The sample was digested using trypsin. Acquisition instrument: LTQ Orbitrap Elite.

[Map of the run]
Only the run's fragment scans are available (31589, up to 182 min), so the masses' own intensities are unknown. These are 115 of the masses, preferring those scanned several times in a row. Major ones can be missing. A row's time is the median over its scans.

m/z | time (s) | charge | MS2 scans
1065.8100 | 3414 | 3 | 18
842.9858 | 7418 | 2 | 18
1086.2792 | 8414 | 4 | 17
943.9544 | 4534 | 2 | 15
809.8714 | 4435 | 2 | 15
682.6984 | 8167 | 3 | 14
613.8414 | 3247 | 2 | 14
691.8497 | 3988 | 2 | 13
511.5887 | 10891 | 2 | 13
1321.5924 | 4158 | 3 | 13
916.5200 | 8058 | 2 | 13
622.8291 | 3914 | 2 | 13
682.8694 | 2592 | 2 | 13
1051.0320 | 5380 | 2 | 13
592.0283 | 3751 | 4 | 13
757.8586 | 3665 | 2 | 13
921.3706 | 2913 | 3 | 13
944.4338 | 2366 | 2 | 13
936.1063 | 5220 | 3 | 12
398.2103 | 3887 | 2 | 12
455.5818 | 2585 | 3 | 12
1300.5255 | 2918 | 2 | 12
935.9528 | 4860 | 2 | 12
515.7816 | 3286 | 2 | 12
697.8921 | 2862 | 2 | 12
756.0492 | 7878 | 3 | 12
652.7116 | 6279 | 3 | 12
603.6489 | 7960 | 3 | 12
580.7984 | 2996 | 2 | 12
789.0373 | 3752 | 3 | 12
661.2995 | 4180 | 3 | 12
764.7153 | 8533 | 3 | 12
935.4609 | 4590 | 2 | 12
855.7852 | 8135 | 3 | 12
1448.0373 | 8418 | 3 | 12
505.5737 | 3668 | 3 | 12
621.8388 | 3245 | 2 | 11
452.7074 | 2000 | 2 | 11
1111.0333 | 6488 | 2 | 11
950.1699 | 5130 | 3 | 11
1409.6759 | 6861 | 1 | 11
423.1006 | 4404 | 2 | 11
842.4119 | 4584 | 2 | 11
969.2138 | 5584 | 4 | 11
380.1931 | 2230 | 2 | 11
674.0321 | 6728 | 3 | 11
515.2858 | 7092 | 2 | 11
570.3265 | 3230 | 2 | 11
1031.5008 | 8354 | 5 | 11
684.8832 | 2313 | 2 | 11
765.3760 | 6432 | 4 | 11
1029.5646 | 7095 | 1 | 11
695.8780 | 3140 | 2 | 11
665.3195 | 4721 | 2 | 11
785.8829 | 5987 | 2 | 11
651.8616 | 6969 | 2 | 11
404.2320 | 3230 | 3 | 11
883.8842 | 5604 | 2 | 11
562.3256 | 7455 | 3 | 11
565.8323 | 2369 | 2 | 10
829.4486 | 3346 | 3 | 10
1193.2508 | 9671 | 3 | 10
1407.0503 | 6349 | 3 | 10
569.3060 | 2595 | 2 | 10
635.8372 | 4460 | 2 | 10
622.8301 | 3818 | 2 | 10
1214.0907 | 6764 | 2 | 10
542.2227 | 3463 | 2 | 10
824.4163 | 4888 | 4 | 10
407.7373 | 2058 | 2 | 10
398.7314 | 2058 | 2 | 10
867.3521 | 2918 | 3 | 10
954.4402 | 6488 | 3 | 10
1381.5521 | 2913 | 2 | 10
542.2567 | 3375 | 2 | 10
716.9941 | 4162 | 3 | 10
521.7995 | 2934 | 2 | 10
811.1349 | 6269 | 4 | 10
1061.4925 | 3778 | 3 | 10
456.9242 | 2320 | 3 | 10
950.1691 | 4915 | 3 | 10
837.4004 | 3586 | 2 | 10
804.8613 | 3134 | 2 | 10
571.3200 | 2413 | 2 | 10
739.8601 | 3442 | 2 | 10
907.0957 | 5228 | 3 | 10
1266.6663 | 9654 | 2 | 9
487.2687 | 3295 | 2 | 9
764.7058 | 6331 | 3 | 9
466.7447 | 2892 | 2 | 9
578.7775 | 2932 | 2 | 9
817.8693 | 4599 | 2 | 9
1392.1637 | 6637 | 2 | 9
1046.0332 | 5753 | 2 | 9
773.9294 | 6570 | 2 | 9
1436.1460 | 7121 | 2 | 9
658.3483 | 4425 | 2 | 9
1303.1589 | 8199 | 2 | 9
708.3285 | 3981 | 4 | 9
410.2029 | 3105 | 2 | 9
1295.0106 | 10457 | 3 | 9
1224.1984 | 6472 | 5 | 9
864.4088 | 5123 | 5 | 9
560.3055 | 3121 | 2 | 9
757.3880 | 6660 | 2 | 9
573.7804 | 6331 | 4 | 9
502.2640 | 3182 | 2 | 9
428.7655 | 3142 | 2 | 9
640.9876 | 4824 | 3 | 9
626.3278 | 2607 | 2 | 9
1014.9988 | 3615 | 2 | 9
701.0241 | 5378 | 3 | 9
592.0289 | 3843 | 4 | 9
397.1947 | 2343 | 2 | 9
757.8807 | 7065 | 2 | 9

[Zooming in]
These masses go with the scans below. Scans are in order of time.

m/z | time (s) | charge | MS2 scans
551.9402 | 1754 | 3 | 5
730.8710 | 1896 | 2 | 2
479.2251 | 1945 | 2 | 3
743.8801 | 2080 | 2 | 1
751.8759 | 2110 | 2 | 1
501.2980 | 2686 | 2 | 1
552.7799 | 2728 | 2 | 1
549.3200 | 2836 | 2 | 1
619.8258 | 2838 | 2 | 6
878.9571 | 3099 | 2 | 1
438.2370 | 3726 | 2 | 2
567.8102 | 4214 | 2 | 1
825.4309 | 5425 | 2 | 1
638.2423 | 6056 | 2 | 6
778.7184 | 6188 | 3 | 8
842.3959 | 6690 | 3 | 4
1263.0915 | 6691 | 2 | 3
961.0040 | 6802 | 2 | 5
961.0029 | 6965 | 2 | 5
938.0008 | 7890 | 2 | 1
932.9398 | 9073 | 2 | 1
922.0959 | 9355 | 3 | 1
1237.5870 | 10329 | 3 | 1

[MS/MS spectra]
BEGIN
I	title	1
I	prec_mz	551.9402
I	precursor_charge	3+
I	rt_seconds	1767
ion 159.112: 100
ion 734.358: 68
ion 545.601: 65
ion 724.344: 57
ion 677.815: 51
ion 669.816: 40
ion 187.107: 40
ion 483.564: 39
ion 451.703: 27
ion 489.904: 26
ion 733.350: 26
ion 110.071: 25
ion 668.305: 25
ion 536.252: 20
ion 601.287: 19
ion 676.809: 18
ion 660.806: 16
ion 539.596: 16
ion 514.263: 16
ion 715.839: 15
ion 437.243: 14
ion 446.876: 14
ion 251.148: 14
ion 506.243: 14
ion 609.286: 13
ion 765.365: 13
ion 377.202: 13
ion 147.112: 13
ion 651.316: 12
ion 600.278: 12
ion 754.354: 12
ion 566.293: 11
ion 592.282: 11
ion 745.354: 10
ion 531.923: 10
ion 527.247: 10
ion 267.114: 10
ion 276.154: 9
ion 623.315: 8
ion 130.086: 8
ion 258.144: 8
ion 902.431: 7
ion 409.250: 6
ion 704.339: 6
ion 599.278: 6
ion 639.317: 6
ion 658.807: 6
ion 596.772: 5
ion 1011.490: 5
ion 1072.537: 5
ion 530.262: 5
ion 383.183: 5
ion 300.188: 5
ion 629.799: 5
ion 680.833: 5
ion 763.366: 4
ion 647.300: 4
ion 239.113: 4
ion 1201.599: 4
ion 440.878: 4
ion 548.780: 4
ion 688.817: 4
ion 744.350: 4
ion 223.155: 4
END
Proposed sequence: none found

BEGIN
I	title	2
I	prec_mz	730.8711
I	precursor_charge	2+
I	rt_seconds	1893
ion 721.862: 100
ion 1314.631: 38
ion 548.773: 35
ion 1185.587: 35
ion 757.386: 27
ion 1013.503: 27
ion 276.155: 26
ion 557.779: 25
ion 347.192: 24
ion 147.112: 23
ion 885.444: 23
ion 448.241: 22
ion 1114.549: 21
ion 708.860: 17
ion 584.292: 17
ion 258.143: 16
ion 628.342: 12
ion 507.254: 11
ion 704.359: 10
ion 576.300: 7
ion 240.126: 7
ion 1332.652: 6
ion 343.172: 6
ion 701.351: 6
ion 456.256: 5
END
Proposed sequence: RGELTAEQQTAEK
Match confidence: very high
Assigned peaks: 147.112 = y1 | 276.155 = y2 | 347.192 = y3 | 448.241 = y4 | 576.300 = y5 | 704.359 = y6 | 343.172 = b3 | 456.256 = b4 | 628.342 = b6 | 757.386 = b7 | 885.444 = b8 | 1013.503 = b9 | 507.254 = b9^2+ | 1114.549 = b10 | 557.779 = b10^2+ | 1185.587 = b11 | 1314.631 = b12 | 258.143 = y2-H2O | 548.773 = b10-H2O^2+ | 584.292 = b11-H2O^2+ | 721.862 = parent-H2O^2+

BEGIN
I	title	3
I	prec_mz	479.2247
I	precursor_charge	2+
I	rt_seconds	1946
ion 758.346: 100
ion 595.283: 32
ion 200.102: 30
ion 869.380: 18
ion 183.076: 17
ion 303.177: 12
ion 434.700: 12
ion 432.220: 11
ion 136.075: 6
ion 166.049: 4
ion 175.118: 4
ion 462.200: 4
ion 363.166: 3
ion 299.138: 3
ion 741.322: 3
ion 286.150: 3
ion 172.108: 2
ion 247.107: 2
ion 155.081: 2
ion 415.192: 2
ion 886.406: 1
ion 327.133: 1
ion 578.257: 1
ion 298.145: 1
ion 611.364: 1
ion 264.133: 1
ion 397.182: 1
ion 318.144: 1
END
Proposed sequence: AQYYEQR
Match confidence: very high
Assigned peaks: 175.118 = y1 | 303.177 = y2 | 432.220 = y3 | 595.283 = y4 | 298.145 = y4^2+ | 758.346 = y5 | 886.406 = y6 | 200.102 = b2 | 363.166 = b3 | 286.150 = y2-NH3 | 415.192 = y3-NH3 | 578.257 = y4-NH3 | 741.322 = y5-NH3 | 869.380 = y6-NH3 | 434.700 = y6-H2O^2+ | 183.076 = b2-NH3 | 172.108 = a2 | 299.138 = int YY-CO | 327.133 = int YY | 136.075 = immonium Y

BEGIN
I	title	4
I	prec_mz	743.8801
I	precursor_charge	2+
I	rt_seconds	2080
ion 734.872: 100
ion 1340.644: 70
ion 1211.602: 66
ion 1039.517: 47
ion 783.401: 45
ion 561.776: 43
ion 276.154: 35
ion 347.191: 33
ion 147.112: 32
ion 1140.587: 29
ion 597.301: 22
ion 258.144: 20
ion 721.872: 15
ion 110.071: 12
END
Proposed sequence: none found

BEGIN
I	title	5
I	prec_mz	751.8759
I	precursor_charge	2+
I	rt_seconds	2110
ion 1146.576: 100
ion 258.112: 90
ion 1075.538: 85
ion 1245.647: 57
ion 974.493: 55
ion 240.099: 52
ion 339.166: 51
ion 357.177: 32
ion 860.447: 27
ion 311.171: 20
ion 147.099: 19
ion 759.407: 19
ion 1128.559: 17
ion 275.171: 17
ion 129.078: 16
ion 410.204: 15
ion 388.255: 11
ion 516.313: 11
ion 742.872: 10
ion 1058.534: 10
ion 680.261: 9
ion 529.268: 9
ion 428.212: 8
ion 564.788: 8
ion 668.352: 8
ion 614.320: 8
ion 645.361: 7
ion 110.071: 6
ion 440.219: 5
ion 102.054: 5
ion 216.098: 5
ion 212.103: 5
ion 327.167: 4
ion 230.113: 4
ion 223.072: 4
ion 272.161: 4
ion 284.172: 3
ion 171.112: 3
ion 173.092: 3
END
Proposed sequence: EQVATNTNEQIQK
Match confidence: very high
Assigned peaks: 275.171 = y2 | 388.255 = y3 | 516.313 = y4 | 645.361 = y5 | 759.407 = y6 | 860.447 = y7 | 974.493 = y8 | 1075.538 = y9 | 1146.576 = y10 | 1245.647 = y11 | 258.112 = b2 | 357.177 = b3 | 428.212 = b4 | 529.268 = b5 | 1128.559 = y10-H2O | 564.788 = y10-H2O^2+ | 614.320 = y11-H2O^2+ | 240.099 = b2-H2O | 339.166 = b3-H2O | 410.204 = b4-H2O | 102.054 = a1 | 230.113 = a2 | 742.872 = parent-H2O^2+ | 171.112 = int VA | 173.092 = int AT | 216.098 = int TN | 272.161 = int VAT

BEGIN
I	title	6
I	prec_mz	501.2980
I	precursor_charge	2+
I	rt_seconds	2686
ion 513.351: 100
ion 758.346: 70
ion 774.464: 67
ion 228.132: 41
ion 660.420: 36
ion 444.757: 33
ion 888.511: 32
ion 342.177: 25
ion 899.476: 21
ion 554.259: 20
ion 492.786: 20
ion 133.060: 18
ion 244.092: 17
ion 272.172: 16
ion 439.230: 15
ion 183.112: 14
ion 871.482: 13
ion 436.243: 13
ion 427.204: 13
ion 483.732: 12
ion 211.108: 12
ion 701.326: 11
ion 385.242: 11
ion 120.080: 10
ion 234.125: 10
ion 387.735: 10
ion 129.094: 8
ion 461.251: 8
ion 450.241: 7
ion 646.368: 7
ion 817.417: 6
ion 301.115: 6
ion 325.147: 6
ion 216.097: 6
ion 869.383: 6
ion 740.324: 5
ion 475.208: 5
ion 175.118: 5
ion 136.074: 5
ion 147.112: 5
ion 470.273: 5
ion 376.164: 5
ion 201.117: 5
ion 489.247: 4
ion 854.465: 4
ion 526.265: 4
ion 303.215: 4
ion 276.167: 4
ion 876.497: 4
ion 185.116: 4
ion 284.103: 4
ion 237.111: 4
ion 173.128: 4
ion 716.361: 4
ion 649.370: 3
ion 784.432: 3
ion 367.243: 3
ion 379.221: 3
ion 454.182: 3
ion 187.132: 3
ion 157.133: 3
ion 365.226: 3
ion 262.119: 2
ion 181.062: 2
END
Proposed sequence: LNNFPLRK
Match confidence: low
Could also be: INNFPLRK [low]
The I/L forms fit the peaks equally well.
Assigned peaks under the best match: 147.112 = y1 | 303.215 = y2 | 513.351 = y4 | 660.420 = y5 | 774.464 = y6 | 387.735 = y6^2+ | 888.511 = y7 | 444.757 = y7^2+ | 228.132 = b2 | 342.177 = b3 | 489.247 = b4 | 379.221 = y6-NH3^2+ | 871.482 = y7-NH3 | 436.243 = y7-NH3^2+ | 211.108 = b2-NH3 | 325.147 = b3-NH3 | 461.251 = a4 | 492.786 = parent-NH3^2+ | 234.125 = int NF-CO | 262.119 = int NF | 367.243 = int PLR | 376.164 = int NNF | 120.080 = immonium F

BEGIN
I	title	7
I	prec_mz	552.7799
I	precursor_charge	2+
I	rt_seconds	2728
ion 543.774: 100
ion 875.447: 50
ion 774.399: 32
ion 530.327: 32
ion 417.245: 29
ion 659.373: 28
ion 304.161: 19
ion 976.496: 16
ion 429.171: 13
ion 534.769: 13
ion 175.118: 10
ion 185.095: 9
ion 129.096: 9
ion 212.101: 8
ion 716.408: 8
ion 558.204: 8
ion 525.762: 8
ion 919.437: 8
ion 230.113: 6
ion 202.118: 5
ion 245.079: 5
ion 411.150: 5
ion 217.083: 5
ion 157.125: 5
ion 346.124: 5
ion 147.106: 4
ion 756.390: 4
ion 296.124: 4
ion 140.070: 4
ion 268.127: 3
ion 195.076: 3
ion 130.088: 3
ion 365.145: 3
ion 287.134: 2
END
Proposed sequence: QTTDELIER
Match confidence: very high
Assigned peaks: 175.118 = y1 | 304.161 = y2 | 417.245 = y3 | 530.327 = y4 | 659.373 = y5 | 774.399 = y6 | 875.447 = y7 | 976.496 = y8 | 230.113 = b2 | 287.134 = y2-NH3 | 756.390 = y6-H2O | 212.101 = b2-H2O | 558.204 = b5-NH3 | 202.118 = a2 | 543.774 = parent-H2O^2+ | 217.083 = int TD | 245.079 = int DE | 346.124 = int TDE

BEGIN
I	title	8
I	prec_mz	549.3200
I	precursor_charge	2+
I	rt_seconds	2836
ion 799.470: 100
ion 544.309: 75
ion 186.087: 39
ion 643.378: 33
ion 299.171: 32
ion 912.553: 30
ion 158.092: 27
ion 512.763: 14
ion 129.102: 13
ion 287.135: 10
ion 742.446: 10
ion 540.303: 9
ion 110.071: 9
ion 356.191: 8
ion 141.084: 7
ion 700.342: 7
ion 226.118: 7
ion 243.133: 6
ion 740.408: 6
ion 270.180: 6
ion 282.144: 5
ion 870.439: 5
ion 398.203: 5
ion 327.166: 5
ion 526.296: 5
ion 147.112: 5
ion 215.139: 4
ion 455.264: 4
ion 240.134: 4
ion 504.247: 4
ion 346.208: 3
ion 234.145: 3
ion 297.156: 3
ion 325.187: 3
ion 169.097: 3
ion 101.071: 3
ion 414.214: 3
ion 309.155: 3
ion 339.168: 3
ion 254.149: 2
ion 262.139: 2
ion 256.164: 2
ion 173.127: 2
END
Proposed sequence: NAIGVVPTQAK
Match confidence: very high
Assigned peaks: 147.112 = y1 | 346.208 = y3 | 544.309 = y5 | 643.378 = y6 | 742.446 = y7 | 799.470 = y8 | 912.553 = y9 | 186.087 = b2 | 299.171 = b3 | 356.191 = b4 | 455.264 = b5 | 129.102 = y1-H2O | 526.296 = y5-H2O | 282.144 = b3-NH3 | 339.168 = b4-NH3 | 158.092 = a2 | 256.164 = int GVV | 270.180 = int IGV | 309.155 = int PTQ-H2O | 327.166 = int PTQ | 398.203 = int PTQA | 101.071 = immonium Q

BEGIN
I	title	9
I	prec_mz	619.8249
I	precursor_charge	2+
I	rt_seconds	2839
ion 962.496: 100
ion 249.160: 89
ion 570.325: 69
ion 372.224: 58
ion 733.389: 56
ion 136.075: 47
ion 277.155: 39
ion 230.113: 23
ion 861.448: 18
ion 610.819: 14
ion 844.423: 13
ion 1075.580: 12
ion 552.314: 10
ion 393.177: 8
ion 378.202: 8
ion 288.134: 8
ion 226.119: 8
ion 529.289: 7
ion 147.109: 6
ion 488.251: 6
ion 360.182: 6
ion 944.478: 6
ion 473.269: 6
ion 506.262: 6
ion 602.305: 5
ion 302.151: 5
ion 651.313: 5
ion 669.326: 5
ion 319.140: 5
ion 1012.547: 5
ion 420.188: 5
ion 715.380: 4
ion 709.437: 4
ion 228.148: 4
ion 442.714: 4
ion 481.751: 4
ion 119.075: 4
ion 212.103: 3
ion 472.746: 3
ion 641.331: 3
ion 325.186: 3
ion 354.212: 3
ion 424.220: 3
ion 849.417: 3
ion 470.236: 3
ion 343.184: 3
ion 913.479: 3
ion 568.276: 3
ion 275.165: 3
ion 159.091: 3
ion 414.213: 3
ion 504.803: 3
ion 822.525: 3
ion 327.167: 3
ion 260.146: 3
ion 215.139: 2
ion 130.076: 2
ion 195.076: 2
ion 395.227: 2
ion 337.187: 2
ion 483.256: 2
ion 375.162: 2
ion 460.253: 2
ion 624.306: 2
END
Proposed sequence: YLTQYPTPQK
Match confidence: very high
Assigned peaks: 372.224 = y3 | 473.269 = y4 | 570.325 = y5 | 733.389 = y6 | 861.448 = y7 | 962.496 = y8 | 481.751 = y8^2+ | 1075.580 = y9 | 277.155 = b2 | 378.202 = b3 | 506.262 = b4 | 669.326 = b5 | 354.212 = y3-H2O | 552.314 = y5-H2O | 715.380 = y6-H2O | 844.423 = y7-NH3 | 944.478 = y8-H2O | 472.746 = y8-H2O^2+ | 529.289 = y9-H2O^2+ | 488.251 = b4-H2O | 651.313 = b5-H2O | 849.417 = b7-H2O | 249.160 = a2 | 641.331 = a5 | 610.819 = parent-H2O^2+ | 212.103 = int TQ-H2O | 215.139 = int LT | 226.119 = int PQ | 230.113 = int TQ | 327.167 = int TPQ | 393.177 = int TQY | 424.220 = int PTPQ | 136.075 = immonium Y

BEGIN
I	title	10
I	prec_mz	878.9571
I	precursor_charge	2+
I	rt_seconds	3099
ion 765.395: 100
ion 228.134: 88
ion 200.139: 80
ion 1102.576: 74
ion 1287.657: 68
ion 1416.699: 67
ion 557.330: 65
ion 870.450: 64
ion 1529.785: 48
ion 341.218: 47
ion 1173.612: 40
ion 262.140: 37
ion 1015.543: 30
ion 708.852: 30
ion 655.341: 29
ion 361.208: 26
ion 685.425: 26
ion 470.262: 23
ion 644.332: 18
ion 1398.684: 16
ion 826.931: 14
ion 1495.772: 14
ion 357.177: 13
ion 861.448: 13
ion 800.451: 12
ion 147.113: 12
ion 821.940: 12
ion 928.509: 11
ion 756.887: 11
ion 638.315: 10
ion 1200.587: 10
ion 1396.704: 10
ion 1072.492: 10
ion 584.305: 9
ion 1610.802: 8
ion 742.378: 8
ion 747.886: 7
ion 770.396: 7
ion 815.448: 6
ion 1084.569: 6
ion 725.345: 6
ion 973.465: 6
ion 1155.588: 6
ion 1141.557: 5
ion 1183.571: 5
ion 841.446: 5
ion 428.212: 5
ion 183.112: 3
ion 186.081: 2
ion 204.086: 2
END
Proposed sequence: NILENASSQDKPVVDK
Match confidence: very high
Assigned peaks: 147.113 = y1 | 262.140 = y2 | 361.208 = y3 | 557.330 = y5 | 685.425 = y6 | 800.451 = y7 | 928.509 = y8 | 1015.543 = y9 | 1102.576 = y10 | 1173.612 = y11 | 1287.657 = y12 | 644.332 = y12^2+ | 1416.699 = y13 | 708.852 = y13^2+ | 1529.785 = y14 | 765.395 = y14^2+ | 821.940 = y15^2+ | 228.134 = b2 | 341.218 = b3 | 470.262 = b4 | 584.305 = b5 | 655.341 = b6 | 742.378 = b7 | 1072.492 = b10 | 1200.587 = b11 | 1396.704 = b13 | 1495.772 = b14 | 1610.802 = b15 | 1084.569 = y10-H2O | 1398.684 = y13-H2O | 756.887 = y14-NH3^2+ | 638.315 = b6-NH3 | 725.345 = b7-NH3 | 200.139 = a2 | 870.450 = parent-NH3^2+ | 357.177 = int LEN | 428.212 = int LENA

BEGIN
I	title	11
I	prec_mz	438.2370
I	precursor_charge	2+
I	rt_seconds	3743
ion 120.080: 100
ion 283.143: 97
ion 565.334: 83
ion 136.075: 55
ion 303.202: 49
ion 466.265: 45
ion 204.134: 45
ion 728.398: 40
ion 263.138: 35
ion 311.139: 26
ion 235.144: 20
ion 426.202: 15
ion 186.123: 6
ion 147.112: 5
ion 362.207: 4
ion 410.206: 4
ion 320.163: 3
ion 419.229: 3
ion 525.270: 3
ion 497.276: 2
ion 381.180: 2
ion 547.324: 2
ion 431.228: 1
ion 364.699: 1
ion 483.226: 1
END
Proposed sequence: FYVYVGK
Match confidence: very high
Assigned peaks: 147.112 = y1 | 204.134 = y2 | 303.202 = y3 | 466.265 = y4 | 565.334 = y5 | 728.398 = y6 | 364.699 = y6^2+ | 311.139 = b2 | 410.206 = b3 | 186.123 = y2-H2O | 283.143 = a2 | 235.144 = int YV-CO | 263.138 = int YV | 362.207 = int VYV | 419.229 = int VYVG | 426.202 = int YVY | 525.270 = int YVYV | 120.080 = immonium F | 136.075 = immonium Y

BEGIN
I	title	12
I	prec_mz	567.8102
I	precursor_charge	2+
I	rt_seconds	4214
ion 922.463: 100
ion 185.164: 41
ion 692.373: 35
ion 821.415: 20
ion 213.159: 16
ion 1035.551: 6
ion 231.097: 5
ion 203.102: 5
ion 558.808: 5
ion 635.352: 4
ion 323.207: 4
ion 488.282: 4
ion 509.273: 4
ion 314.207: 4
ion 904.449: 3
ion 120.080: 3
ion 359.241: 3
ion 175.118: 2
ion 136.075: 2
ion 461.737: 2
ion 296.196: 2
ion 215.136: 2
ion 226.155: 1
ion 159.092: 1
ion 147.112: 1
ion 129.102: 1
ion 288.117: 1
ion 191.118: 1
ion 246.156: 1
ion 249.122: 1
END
Proposed sequence: VITEGFELAR
Match confidence: very high
Assigned peaks: 175.118 = y1 | 246.156 = y2 | 359.241 = y3 | 488.282 = y4 | 635.352 = y5 | 692.373 = y6 | 821.415 = y7 | 922.463 = y8 | 461.737 = y8^2+ | 1035.551 = y9 | 213.159 = b2 | 314.207 = b3 | 904.449 = y8-H2O | 509.273 = y9-H2O^2+ | 296.196 = b3-H2O | 185.164 = a2 | 558.808 = parent-H2O^2+ | 203.102 = int TE-CO | 231.097 = int TE | 288.117 = int TEG | 120.080 = immonium F

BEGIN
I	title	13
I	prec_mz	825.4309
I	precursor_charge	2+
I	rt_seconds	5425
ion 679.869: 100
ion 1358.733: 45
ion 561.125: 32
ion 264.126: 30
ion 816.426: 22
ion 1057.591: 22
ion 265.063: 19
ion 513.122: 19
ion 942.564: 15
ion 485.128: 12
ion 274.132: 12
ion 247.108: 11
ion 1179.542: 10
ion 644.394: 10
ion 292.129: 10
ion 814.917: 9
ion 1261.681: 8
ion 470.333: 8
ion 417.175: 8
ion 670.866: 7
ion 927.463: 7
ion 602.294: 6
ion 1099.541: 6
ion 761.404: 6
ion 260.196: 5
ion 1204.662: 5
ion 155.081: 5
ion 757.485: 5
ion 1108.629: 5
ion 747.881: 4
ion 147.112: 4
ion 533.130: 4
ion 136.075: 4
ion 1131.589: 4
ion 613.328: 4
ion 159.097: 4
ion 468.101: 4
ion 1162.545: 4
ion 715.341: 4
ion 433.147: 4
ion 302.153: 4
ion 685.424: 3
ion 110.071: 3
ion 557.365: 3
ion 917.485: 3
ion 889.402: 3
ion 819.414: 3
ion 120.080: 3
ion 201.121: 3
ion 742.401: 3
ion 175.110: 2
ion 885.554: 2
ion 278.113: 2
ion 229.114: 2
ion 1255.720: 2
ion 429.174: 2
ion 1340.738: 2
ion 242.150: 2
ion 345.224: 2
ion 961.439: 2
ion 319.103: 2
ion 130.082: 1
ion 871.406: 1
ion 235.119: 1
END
Proposed sequence: QYPGFN[Deamidated]GQISSPILK
Match confidence: very high
Assigned peaks: 147.112 = y1 | 260.196 = y2 | 470.333 = y4 | 557.365 = y5 | 644.394 = y6 | 757.485 = y7 | 885.554 = y8 | 942.564 = y9 | 1057.591 = y10 | 1204.662 = y11 | 1261.681 = y12 | 1358.733 = y13 | 679.869 = y13^2+ | 761.404 = y14^2+ | 292.129 = b2 | 1340.738 = y13-H2O | 670.866 = y13-H2O^2+ | 429.174 = b4-NH3 | 816.426 = parent-H2O^2+ | 155.081 = int PG | 242.150 = int QI | 417.175 = int PGFN[Deamidated] | 120.080 = immonium F | 136.075 = immonium Y

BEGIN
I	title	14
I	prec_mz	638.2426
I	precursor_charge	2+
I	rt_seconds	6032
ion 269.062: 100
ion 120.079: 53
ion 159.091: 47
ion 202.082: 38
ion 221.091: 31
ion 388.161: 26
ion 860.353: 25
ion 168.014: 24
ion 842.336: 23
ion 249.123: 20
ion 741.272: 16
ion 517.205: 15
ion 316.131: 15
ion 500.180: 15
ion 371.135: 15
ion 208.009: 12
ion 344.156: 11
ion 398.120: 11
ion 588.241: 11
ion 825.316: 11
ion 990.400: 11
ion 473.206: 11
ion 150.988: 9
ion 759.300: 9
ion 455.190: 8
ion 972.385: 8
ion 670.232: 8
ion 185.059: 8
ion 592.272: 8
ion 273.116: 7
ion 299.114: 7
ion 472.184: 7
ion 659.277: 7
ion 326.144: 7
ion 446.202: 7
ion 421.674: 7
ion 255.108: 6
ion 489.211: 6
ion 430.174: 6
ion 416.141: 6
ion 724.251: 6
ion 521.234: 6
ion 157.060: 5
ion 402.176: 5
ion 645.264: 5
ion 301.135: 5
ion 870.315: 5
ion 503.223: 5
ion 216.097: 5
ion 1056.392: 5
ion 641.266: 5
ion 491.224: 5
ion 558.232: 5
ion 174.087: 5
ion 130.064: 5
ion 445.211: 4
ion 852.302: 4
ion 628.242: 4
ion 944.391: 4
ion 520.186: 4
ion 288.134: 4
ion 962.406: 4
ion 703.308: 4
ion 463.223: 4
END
Proposed sequence: SNWEAGNTFTC[Methylthio]
Match confidence: very high
Assigned peaks: 168.014 = y1 | 269.062 = y2 | 202.082 = b2 | 388.161 = b3 | 517.205 = b4 | 588.241 = b5 | 645.264 = b6 | 759.300 = b7 | 860.353 = b8 | 398.120 = y3-H2O | 670.232 = y6-H2O | 741.272 = y7-H2O | 870.315 = y8-H2O | 1056.392 = y9-H2O | 371.135 = b3-NH3 | 500.180 = b4-NH3 | 628.242 = b6-NH3 | 842.336 = b8-H2O | 990.400 = b9-NH3 | 174.087 = a2 | 489.211 = a4 | 216.097 = int NT | 249.123 = int TF | 288.134 = int WE-CO | 316.131 = int WE | 344.156 = int AGNT | 430.174 = int NWE | 120.079 = immonium F | 159.091 = immonium W

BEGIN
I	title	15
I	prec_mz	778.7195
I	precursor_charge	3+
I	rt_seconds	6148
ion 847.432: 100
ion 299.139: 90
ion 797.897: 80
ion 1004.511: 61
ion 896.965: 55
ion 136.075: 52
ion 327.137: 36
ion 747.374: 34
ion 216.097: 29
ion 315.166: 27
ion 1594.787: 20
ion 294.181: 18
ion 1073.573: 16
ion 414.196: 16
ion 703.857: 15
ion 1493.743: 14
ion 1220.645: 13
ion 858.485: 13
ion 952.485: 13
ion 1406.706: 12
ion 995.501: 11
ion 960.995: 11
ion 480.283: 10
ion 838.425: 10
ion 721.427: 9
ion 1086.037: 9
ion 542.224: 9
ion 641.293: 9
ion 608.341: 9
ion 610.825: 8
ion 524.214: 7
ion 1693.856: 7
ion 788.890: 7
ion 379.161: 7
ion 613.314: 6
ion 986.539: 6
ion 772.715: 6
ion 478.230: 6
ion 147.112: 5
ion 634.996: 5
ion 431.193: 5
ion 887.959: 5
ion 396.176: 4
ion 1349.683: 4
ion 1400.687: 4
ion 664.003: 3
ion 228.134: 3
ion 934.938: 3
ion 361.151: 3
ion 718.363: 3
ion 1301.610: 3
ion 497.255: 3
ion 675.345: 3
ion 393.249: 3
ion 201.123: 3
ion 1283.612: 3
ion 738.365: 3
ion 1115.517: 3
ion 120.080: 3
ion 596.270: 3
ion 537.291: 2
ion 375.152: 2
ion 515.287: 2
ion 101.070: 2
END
Proposed sequence: no peptide assigned

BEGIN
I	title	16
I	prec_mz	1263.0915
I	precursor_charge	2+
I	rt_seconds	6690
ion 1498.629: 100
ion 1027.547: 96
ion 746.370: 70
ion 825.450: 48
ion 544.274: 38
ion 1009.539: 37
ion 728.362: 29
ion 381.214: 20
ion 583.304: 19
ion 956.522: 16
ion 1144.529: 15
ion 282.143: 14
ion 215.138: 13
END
Proposed sequence: TTPPSVYPLAP[Oxidation]GSAAQTNSMVTLGC[Methylthio]
Match confidence: very low
Could also be: TTPPSVYPLAPGSAAQTNSM[Oxidation]VTLGC[Methylthio] [very low]
The fragments leave the site open.
Assigned peaks under the best match: 1498.629 = y15 | 583.304 = b6 | 746.370 = b7 | 956.522 = b9 | 1027.547 = b10 | 282.143 = b3-H2O | 728.362 = b7-H2O | 1009.539 = b10-H2O | 215.138 = int TL | 381.214 = int PPSV | 544.274 = int PPSVY

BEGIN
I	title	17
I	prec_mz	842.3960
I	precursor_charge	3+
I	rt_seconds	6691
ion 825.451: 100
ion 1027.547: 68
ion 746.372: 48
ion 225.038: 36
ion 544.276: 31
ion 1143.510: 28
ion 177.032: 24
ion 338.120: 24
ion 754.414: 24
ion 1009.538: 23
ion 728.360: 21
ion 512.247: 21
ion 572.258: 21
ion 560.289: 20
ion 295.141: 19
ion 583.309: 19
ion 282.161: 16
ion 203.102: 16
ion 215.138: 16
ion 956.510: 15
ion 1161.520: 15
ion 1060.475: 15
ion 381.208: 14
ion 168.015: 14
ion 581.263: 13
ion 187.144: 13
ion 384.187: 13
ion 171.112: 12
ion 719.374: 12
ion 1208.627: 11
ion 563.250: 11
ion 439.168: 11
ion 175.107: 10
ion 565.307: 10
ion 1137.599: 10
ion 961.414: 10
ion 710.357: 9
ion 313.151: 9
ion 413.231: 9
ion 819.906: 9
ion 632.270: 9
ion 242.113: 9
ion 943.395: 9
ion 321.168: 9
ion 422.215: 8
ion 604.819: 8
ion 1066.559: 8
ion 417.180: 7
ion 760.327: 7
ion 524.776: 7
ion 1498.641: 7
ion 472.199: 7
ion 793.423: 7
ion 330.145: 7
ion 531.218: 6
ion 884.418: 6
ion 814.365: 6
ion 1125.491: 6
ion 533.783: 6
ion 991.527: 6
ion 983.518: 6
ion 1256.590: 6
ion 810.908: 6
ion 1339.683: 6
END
Proposed sequence: TTPPSVYPLAPGSAAQTNSM[Oxidation]VTLGC[Methylthio]
Match confidence: moderate
Could also be: TTPPSVYPLAP[Oxidation]GSAAQTNSMVTLGC[Methylthio] [very low]
The fragments leave the site open.
Assigned peaks under the best match: 168.015 = y1 | 225.038 = y2 | 338.120 = y3 | 439.168 = y4 | 1498.641 = y15 | 203.102 = b2 | 583.309 = b6 | 746.372 = b7 | 956.510 = b9 | 1027.547 = b10 | 1339.683 = b14 | 728.360 = b7-H2O | 1009.538 = b10-H2O | 175.107 = a2 | 242.113 = int PGS | 313.151 = int APGS | 384.187 = int PGSAA | 512.247 = int PGSAAQ | 544.276 = int PPSVY

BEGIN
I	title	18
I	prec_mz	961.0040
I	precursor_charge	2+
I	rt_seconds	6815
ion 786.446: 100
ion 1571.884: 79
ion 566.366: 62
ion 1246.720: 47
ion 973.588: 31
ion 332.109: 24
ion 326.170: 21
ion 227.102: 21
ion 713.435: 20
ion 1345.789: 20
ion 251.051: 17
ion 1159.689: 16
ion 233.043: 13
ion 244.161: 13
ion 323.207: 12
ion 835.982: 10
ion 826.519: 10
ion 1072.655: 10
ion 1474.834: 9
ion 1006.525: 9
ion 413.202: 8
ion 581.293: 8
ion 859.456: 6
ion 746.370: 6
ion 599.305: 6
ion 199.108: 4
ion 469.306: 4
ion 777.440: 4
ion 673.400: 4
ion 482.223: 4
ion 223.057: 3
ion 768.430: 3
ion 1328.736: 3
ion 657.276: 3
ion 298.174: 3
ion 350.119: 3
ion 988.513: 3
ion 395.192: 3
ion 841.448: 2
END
Proposed sequence: C[Methylthio]TVPEVSSVFIFPPKPK
Match confidence: very high
Assigned peaks: 566.366 = y5 | 713.435 = y6 | 826.519 = y7 | 973.588 = y8 | 1072.655 = y9 | 1159.689 = y10 | 1246.720 = y11 | 1345.789 = y12 | 673.400 = y12^2+ | 1474.834 = y13 | 1571.884 = y14 | 786.446 = y14^2+ | 835.982 = y15^2+ | 251.051 = b2 | 350.119 = b3 | 777.440 = y14-H2O^2+ | 233.043 = b2-H2O | 332.109 = b3-H2O | 657.276 = b6-H2O | 223.057 = a2 | 199.108 = int PE-CO | 227.102 = int PE | 298.174 = int TVP | 323.207 = int PPK | 326.170 = int VPE | 413.202 = int PEVS | 599.305 = int PEVSSV

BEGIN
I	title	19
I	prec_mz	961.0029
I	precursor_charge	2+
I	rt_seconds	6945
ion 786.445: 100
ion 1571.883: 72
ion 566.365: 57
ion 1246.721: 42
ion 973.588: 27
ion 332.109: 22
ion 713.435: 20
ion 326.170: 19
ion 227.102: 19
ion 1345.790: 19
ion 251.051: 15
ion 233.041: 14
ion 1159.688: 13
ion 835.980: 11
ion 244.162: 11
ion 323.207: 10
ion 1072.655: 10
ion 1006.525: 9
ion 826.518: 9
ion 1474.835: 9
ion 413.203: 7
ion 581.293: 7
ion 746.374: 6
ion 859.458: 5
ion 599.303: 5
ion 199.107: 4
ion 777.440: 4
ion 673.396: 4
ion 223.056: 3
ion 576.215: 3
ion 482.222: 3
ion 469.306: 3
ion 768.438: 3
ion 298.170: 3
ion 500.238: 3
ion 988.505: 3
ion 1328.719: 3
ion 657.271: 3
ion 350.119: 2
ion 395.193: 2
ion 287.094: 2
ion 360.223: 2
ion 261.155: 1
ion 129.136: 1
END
The same precursor as scan 18, but 2 min later. Shared peaks include that scan's y10, y11, y12, y12^2+, y13, y14, y14^2+ and y15^2+.
Proposed sequence: C[Methylthio]TVPEVSSVFIFPPKPK
Match confidence: very high
Assigned peaks: 244.162 = y2 | 566.365 = y5 | 713.435 = y6 | 826.518 = y7 | 973.588 = y8 | 1072.655 = y9 | 1159.688 = y10 | 1246.721 = y11 | 1345.790 = y12 | 673.396 = y12^2+ | 1474.835 = y13 | 1571.883 = y14 | 786.445 = y14^2+ | 835.980 = y15^2+ | 251.051 = b2 | 350.119 = b3 | 576.215 = b5 | 777.440 = y14-H2O^2+ | 233.041 = b2-H2O | 332.109 = b3-H2O | 657.271 = b6-H2O | 223.056 = a2 | 199.107 = int PE-CO | 227.102 = int PE | 323.207 = int PPK | 326.170 = int VPE | 413.203 = int PEVS | 500.238 = int PEVSS | 599.303 = int PEVSSV

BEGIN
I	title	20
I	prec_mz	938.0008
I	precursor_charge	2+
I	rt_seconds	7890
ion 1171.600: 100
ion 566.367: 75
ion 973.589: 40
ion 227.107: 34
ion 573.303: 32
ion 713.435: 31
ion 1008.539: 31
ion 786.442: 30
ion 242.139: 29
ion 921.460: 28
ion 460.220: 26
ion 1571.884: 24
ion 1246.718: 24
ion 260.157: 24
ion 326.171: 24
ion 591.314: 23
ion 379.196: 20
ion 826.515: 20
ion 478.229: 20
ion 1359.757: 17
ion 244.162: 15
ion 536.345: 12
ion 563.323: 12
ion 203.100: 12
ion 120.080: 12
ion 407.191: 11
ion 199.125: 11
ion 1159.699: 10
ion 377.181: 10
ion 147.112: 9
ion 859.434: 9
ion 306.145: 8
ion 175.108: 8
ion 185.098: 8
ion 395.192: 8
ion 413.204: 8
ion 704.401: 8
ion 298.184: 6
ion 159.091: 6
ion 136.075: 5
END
Proposed sequence: TTGFALIYDTQQYLLK
Match confidence: very high
Assigned peaks: 147.112 = y1 | 536.345 = y4 | 1008.539 = y8 | 1171.600 = y9 | 203.100 = b2 | 407.191 = b4 | 478.229 = b5 | 591.314 = b6 | 704.401 = b7 | 460.220 = b5-H2O | 573.303 = b6-H2O | 175.108 = a2 | 379.196 = a4 | 563.323 = a6 | 306.145 = int TGF | 377.181 = int TGFA | 120.080 = immonium F | 136.075 = immonium Y

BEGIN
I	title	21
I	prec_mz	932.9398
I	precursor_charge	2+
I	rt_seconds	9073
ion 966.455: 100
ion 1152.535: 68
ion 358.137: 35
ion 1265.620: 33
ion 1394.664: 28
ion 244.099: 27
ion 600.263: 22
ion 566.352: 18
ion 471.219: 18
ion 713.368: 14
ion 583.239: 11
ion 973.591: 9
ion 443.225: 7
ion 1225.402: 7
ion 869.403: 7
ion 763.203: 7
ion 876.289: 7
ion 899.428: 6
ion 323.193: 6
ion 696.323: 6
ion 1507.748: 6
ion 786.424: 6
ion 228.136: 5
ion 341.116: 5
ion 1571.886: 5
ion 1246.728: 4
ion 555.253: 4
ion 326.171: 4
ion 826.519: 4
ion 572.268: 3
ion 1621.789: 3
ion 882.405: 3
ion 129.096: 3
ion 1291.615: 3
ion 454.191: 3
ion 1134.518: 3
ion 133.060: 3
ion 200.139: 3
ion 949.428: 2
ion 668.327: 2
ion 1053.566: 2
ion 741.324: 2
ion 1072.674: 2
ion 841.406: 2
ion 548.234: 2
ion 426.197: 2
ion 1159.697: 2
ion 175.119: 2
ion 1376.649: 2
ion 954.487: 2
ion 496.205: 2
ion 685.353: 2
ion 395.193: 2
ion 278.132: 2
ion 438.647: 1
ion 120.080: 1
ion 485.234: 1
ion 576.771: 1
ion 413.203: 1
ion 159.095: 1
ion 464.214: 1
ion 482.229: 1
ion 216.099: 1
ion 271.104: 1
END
Proposed sequence: DQNLEIWPGVEC[Methylthio]IFR
Match confidence: very high
Assigned peaks: 175.119 = y1 | 869.403 = y7 | 966.455 = y8 | 1152.535 = y9 | 576.771 = y9^2+ | 1265.620 = y10 | 1394.664 = y11 | 1507.748 = y12 | 1621.789 = y13 | 358.137 = b3 | 471.219 = b4 | 600.263 = b5 | 899.428 = b7 | 426.197 = y7-H2O^2+ | 949.428 = y8-NH3 | 1134.518 = y9-H2O | 1376.649 = y11-H2O | 454.191 = b4-NH3 | 583.239 = b5-NH3 | 696.323 = b6-NH3 | 882.405 = b7-NH3 | 216.099 = a2 | 443.225 = a4 | 572.268 = a5 | 200.139 = int NL-CO | 228.136 = int NL | 485.234 = int QNLE | 120.080 = immonium F

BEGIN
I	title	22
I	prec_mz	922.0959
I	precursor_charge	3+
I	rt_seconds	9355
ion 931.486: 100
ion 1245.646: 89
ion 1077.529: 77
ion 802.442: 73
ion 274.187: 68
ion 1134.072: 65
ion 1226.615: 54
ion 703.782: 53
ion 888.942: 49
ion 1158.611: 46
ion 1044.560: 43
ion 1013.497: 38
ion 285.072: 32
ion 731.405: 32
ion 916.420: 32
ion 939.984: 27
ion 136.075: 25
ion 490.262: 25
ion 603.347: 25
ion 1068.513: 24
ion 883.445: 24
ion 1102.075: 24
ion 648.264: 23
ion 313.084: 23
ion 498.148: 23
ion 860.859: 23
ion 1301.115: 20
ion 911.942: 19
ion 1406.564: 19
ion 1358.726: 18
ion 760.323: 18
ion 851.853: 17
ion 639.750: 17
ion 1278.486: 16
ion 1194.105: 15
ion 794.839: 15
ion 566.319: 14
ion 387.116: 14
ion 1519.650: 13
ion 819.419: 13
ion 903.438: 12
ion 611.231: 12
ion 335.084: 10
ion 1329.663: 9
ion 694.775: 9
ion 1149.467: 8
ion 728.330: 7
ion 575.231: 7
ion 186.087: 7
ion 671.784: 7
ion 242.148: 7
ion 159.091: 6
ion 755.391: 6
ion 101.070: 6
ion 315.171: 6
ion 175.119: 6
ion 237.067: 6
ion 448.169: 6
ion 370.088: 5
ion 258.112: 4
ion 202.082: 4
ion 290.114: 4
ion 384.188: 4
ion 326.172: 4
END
Proposed sequence: YC[Methylthio]GQLQM[Oxidation]IQEQISNLEAQITDVR plus a sodium ion in place of a proton (+21.982 Da), site not determined
Match confidence: high
Assigned peaks: 175.119 = y1 | 274.187 = y2 | 490.262 = y4 | 603.347 = y5 | 731.405 = y6 | 802.442 = y7 | 931.486 = y8 | 1044.560 = y9 | 1158.611 = y10 | 1245.646 = y11 | 1358.726 = y12 | 819.419 = y14^2+ | 883.445 = y15^2+ | 939.984 = y16^2+ | 1013.497 = y17^2+ | 1077.529 = y18^2+ | 1134.072 = y19^2+ | 1226.615 = y21^2+ | 1301.115 = y22^2+ | 370.088 = b3 | 498.148 = b4 | 611.231 = b5 | 1278.486 = b10 | 1406.564 = b11 | 1519.650 = b12 | 1068.513 = y18-H2O^2+ | 1102.075 = y19-CH4SO^2+ | 285.072 = a2 | 916.420 = parent-NH3^3+ | 186.087 = int GQ | 202.082 = int SN | 335.084 = int C[Methylthio]GQ | 448.169 = int C[Methylthio]GQL | 101.070 = immonium Q | 136.075 = immonium Y

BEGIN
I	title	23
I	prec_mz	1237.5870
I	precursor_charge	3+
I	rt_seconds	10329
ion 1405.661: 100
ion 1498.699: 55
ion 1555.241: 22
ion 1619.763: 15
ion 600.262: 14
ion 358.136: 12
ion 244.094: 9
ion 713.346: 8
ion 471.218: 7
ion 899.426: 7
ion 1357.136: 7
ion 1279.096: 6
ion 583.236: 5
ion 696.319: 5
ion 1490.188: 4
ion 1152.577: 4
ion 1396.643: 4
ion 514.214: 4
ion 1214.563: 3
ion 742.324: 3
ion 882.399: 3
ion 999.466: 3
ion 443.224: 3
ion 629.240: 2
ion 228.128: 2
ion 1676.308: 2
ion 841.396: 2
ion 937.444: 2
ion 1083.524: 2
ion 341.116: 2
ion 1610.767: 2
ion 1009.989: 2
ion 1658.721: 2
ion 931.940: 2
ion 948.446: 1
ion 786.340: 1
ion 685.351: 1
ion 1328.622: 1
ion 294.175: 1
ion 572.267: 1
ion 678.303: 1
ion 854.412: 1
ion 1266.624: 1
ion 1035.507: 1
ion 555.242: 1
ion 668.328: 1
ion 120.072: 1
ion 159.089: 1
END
Proposed sequence: DQNLEIWPGVEC[Methylthio]IFRPGEGGAQNPTLVIDC[Methylthio]AFK isolated at M+2
Match confidence: very high
Assigned peaks: 514.214 = y4 | 629.240 = y5 | 742.324 = y6 | 841.396 = y7 | 1266.624 = y11 | 931.940 = y18^2+ | 1009.989 = y19^2+ | 1083.524 = y20^2+ | 1214.563 = y22^2+ | 1328.622 = y24^2+ | 1357.136 = y25^2+ | 1405.661 = y26^2+ | 1498.699 = y27^2+ | 1555.241 = y28^2+ | 1619.763 = y29^2+ | 1676.308 = y30^2+ | 244.094 = b2 | 358.136 = b3 | 471.218 = b4 | 600.262 = b5 | 713.346 = b6 | 899.426 = b7 | 1152.577 = b10 | 1279.096 = b23^2+ | 937.444 = y8-NH3 | 1396.643 = y26-H2O^2+ | 1490.188 = y27-NH3^2+ | 1610.767 = y29-H2O^2+ | 583.236 = b5-NH3 | 696.319 = b6-NH3 | 882.399 = b7-NH3 | 443.224 = a4 | 572.267 = a5 | 685.351 = a6 | 159.089 = immonium W

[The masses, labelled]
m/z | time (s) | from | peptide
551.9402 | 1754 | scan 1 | unassigned
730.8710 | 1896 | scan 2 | RGELTAEQQTAEK
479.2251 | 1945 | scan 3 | AQYYEQR
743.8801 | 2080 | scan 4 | unassigned
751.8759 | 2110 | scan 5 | EQVATNTNEQIQK
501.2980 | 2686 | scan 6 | LNNFPLRK (I or L uncertain)
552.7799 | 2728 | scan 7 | QTTDELIER
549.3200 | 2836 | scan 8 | NAIGVVPTQAK
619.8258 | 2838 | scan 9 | YLTQYPTPQK
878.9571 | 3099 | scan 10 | NILENASSQDKPVVDK
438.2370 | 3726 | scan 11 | FYVYVGK
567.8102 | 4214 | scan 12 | VITEGFELAR
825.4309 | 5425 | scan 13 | QYPGFN[Deamidated]GQISSPILK
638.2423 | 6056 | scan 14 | SNWEAGNTFTC[Methylthio]
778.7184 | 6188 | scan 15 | unassigned
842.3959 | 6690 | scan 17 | TTPPSVYPLAPGSAAQTNSM[Oxidation]VTLGC[Methylthio] (site uncertain)
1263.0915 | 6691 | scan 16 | TTPPSVYPLAP[Oxidation]GSAAQTNSMVTLGC[Methylthio] (only a guess)
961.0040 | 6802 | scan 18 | C[Methylthio]TVPEVSSVFIFPPKPK
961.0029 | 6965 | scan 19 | C[Methylthio]TVPEVSSVFIFPPKPK
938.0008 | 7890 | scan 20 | TTGFALIYDTQQYLLK
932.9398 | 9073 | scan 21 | DQNLEIWPGVEC[Methylthio]IFR
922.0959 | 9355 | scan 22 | YC[Methylthio]GQLQM[Oxidation]IQEQISNLEAQITDVR + a sodium ion in place of a proton (+21.982 Da) (site open)
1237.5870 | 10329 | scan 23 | DQNLEIWPGVEC[Methylthio]IFRPGEGGAQNPTLVIDC[Methylthio]AFK isolated at M+2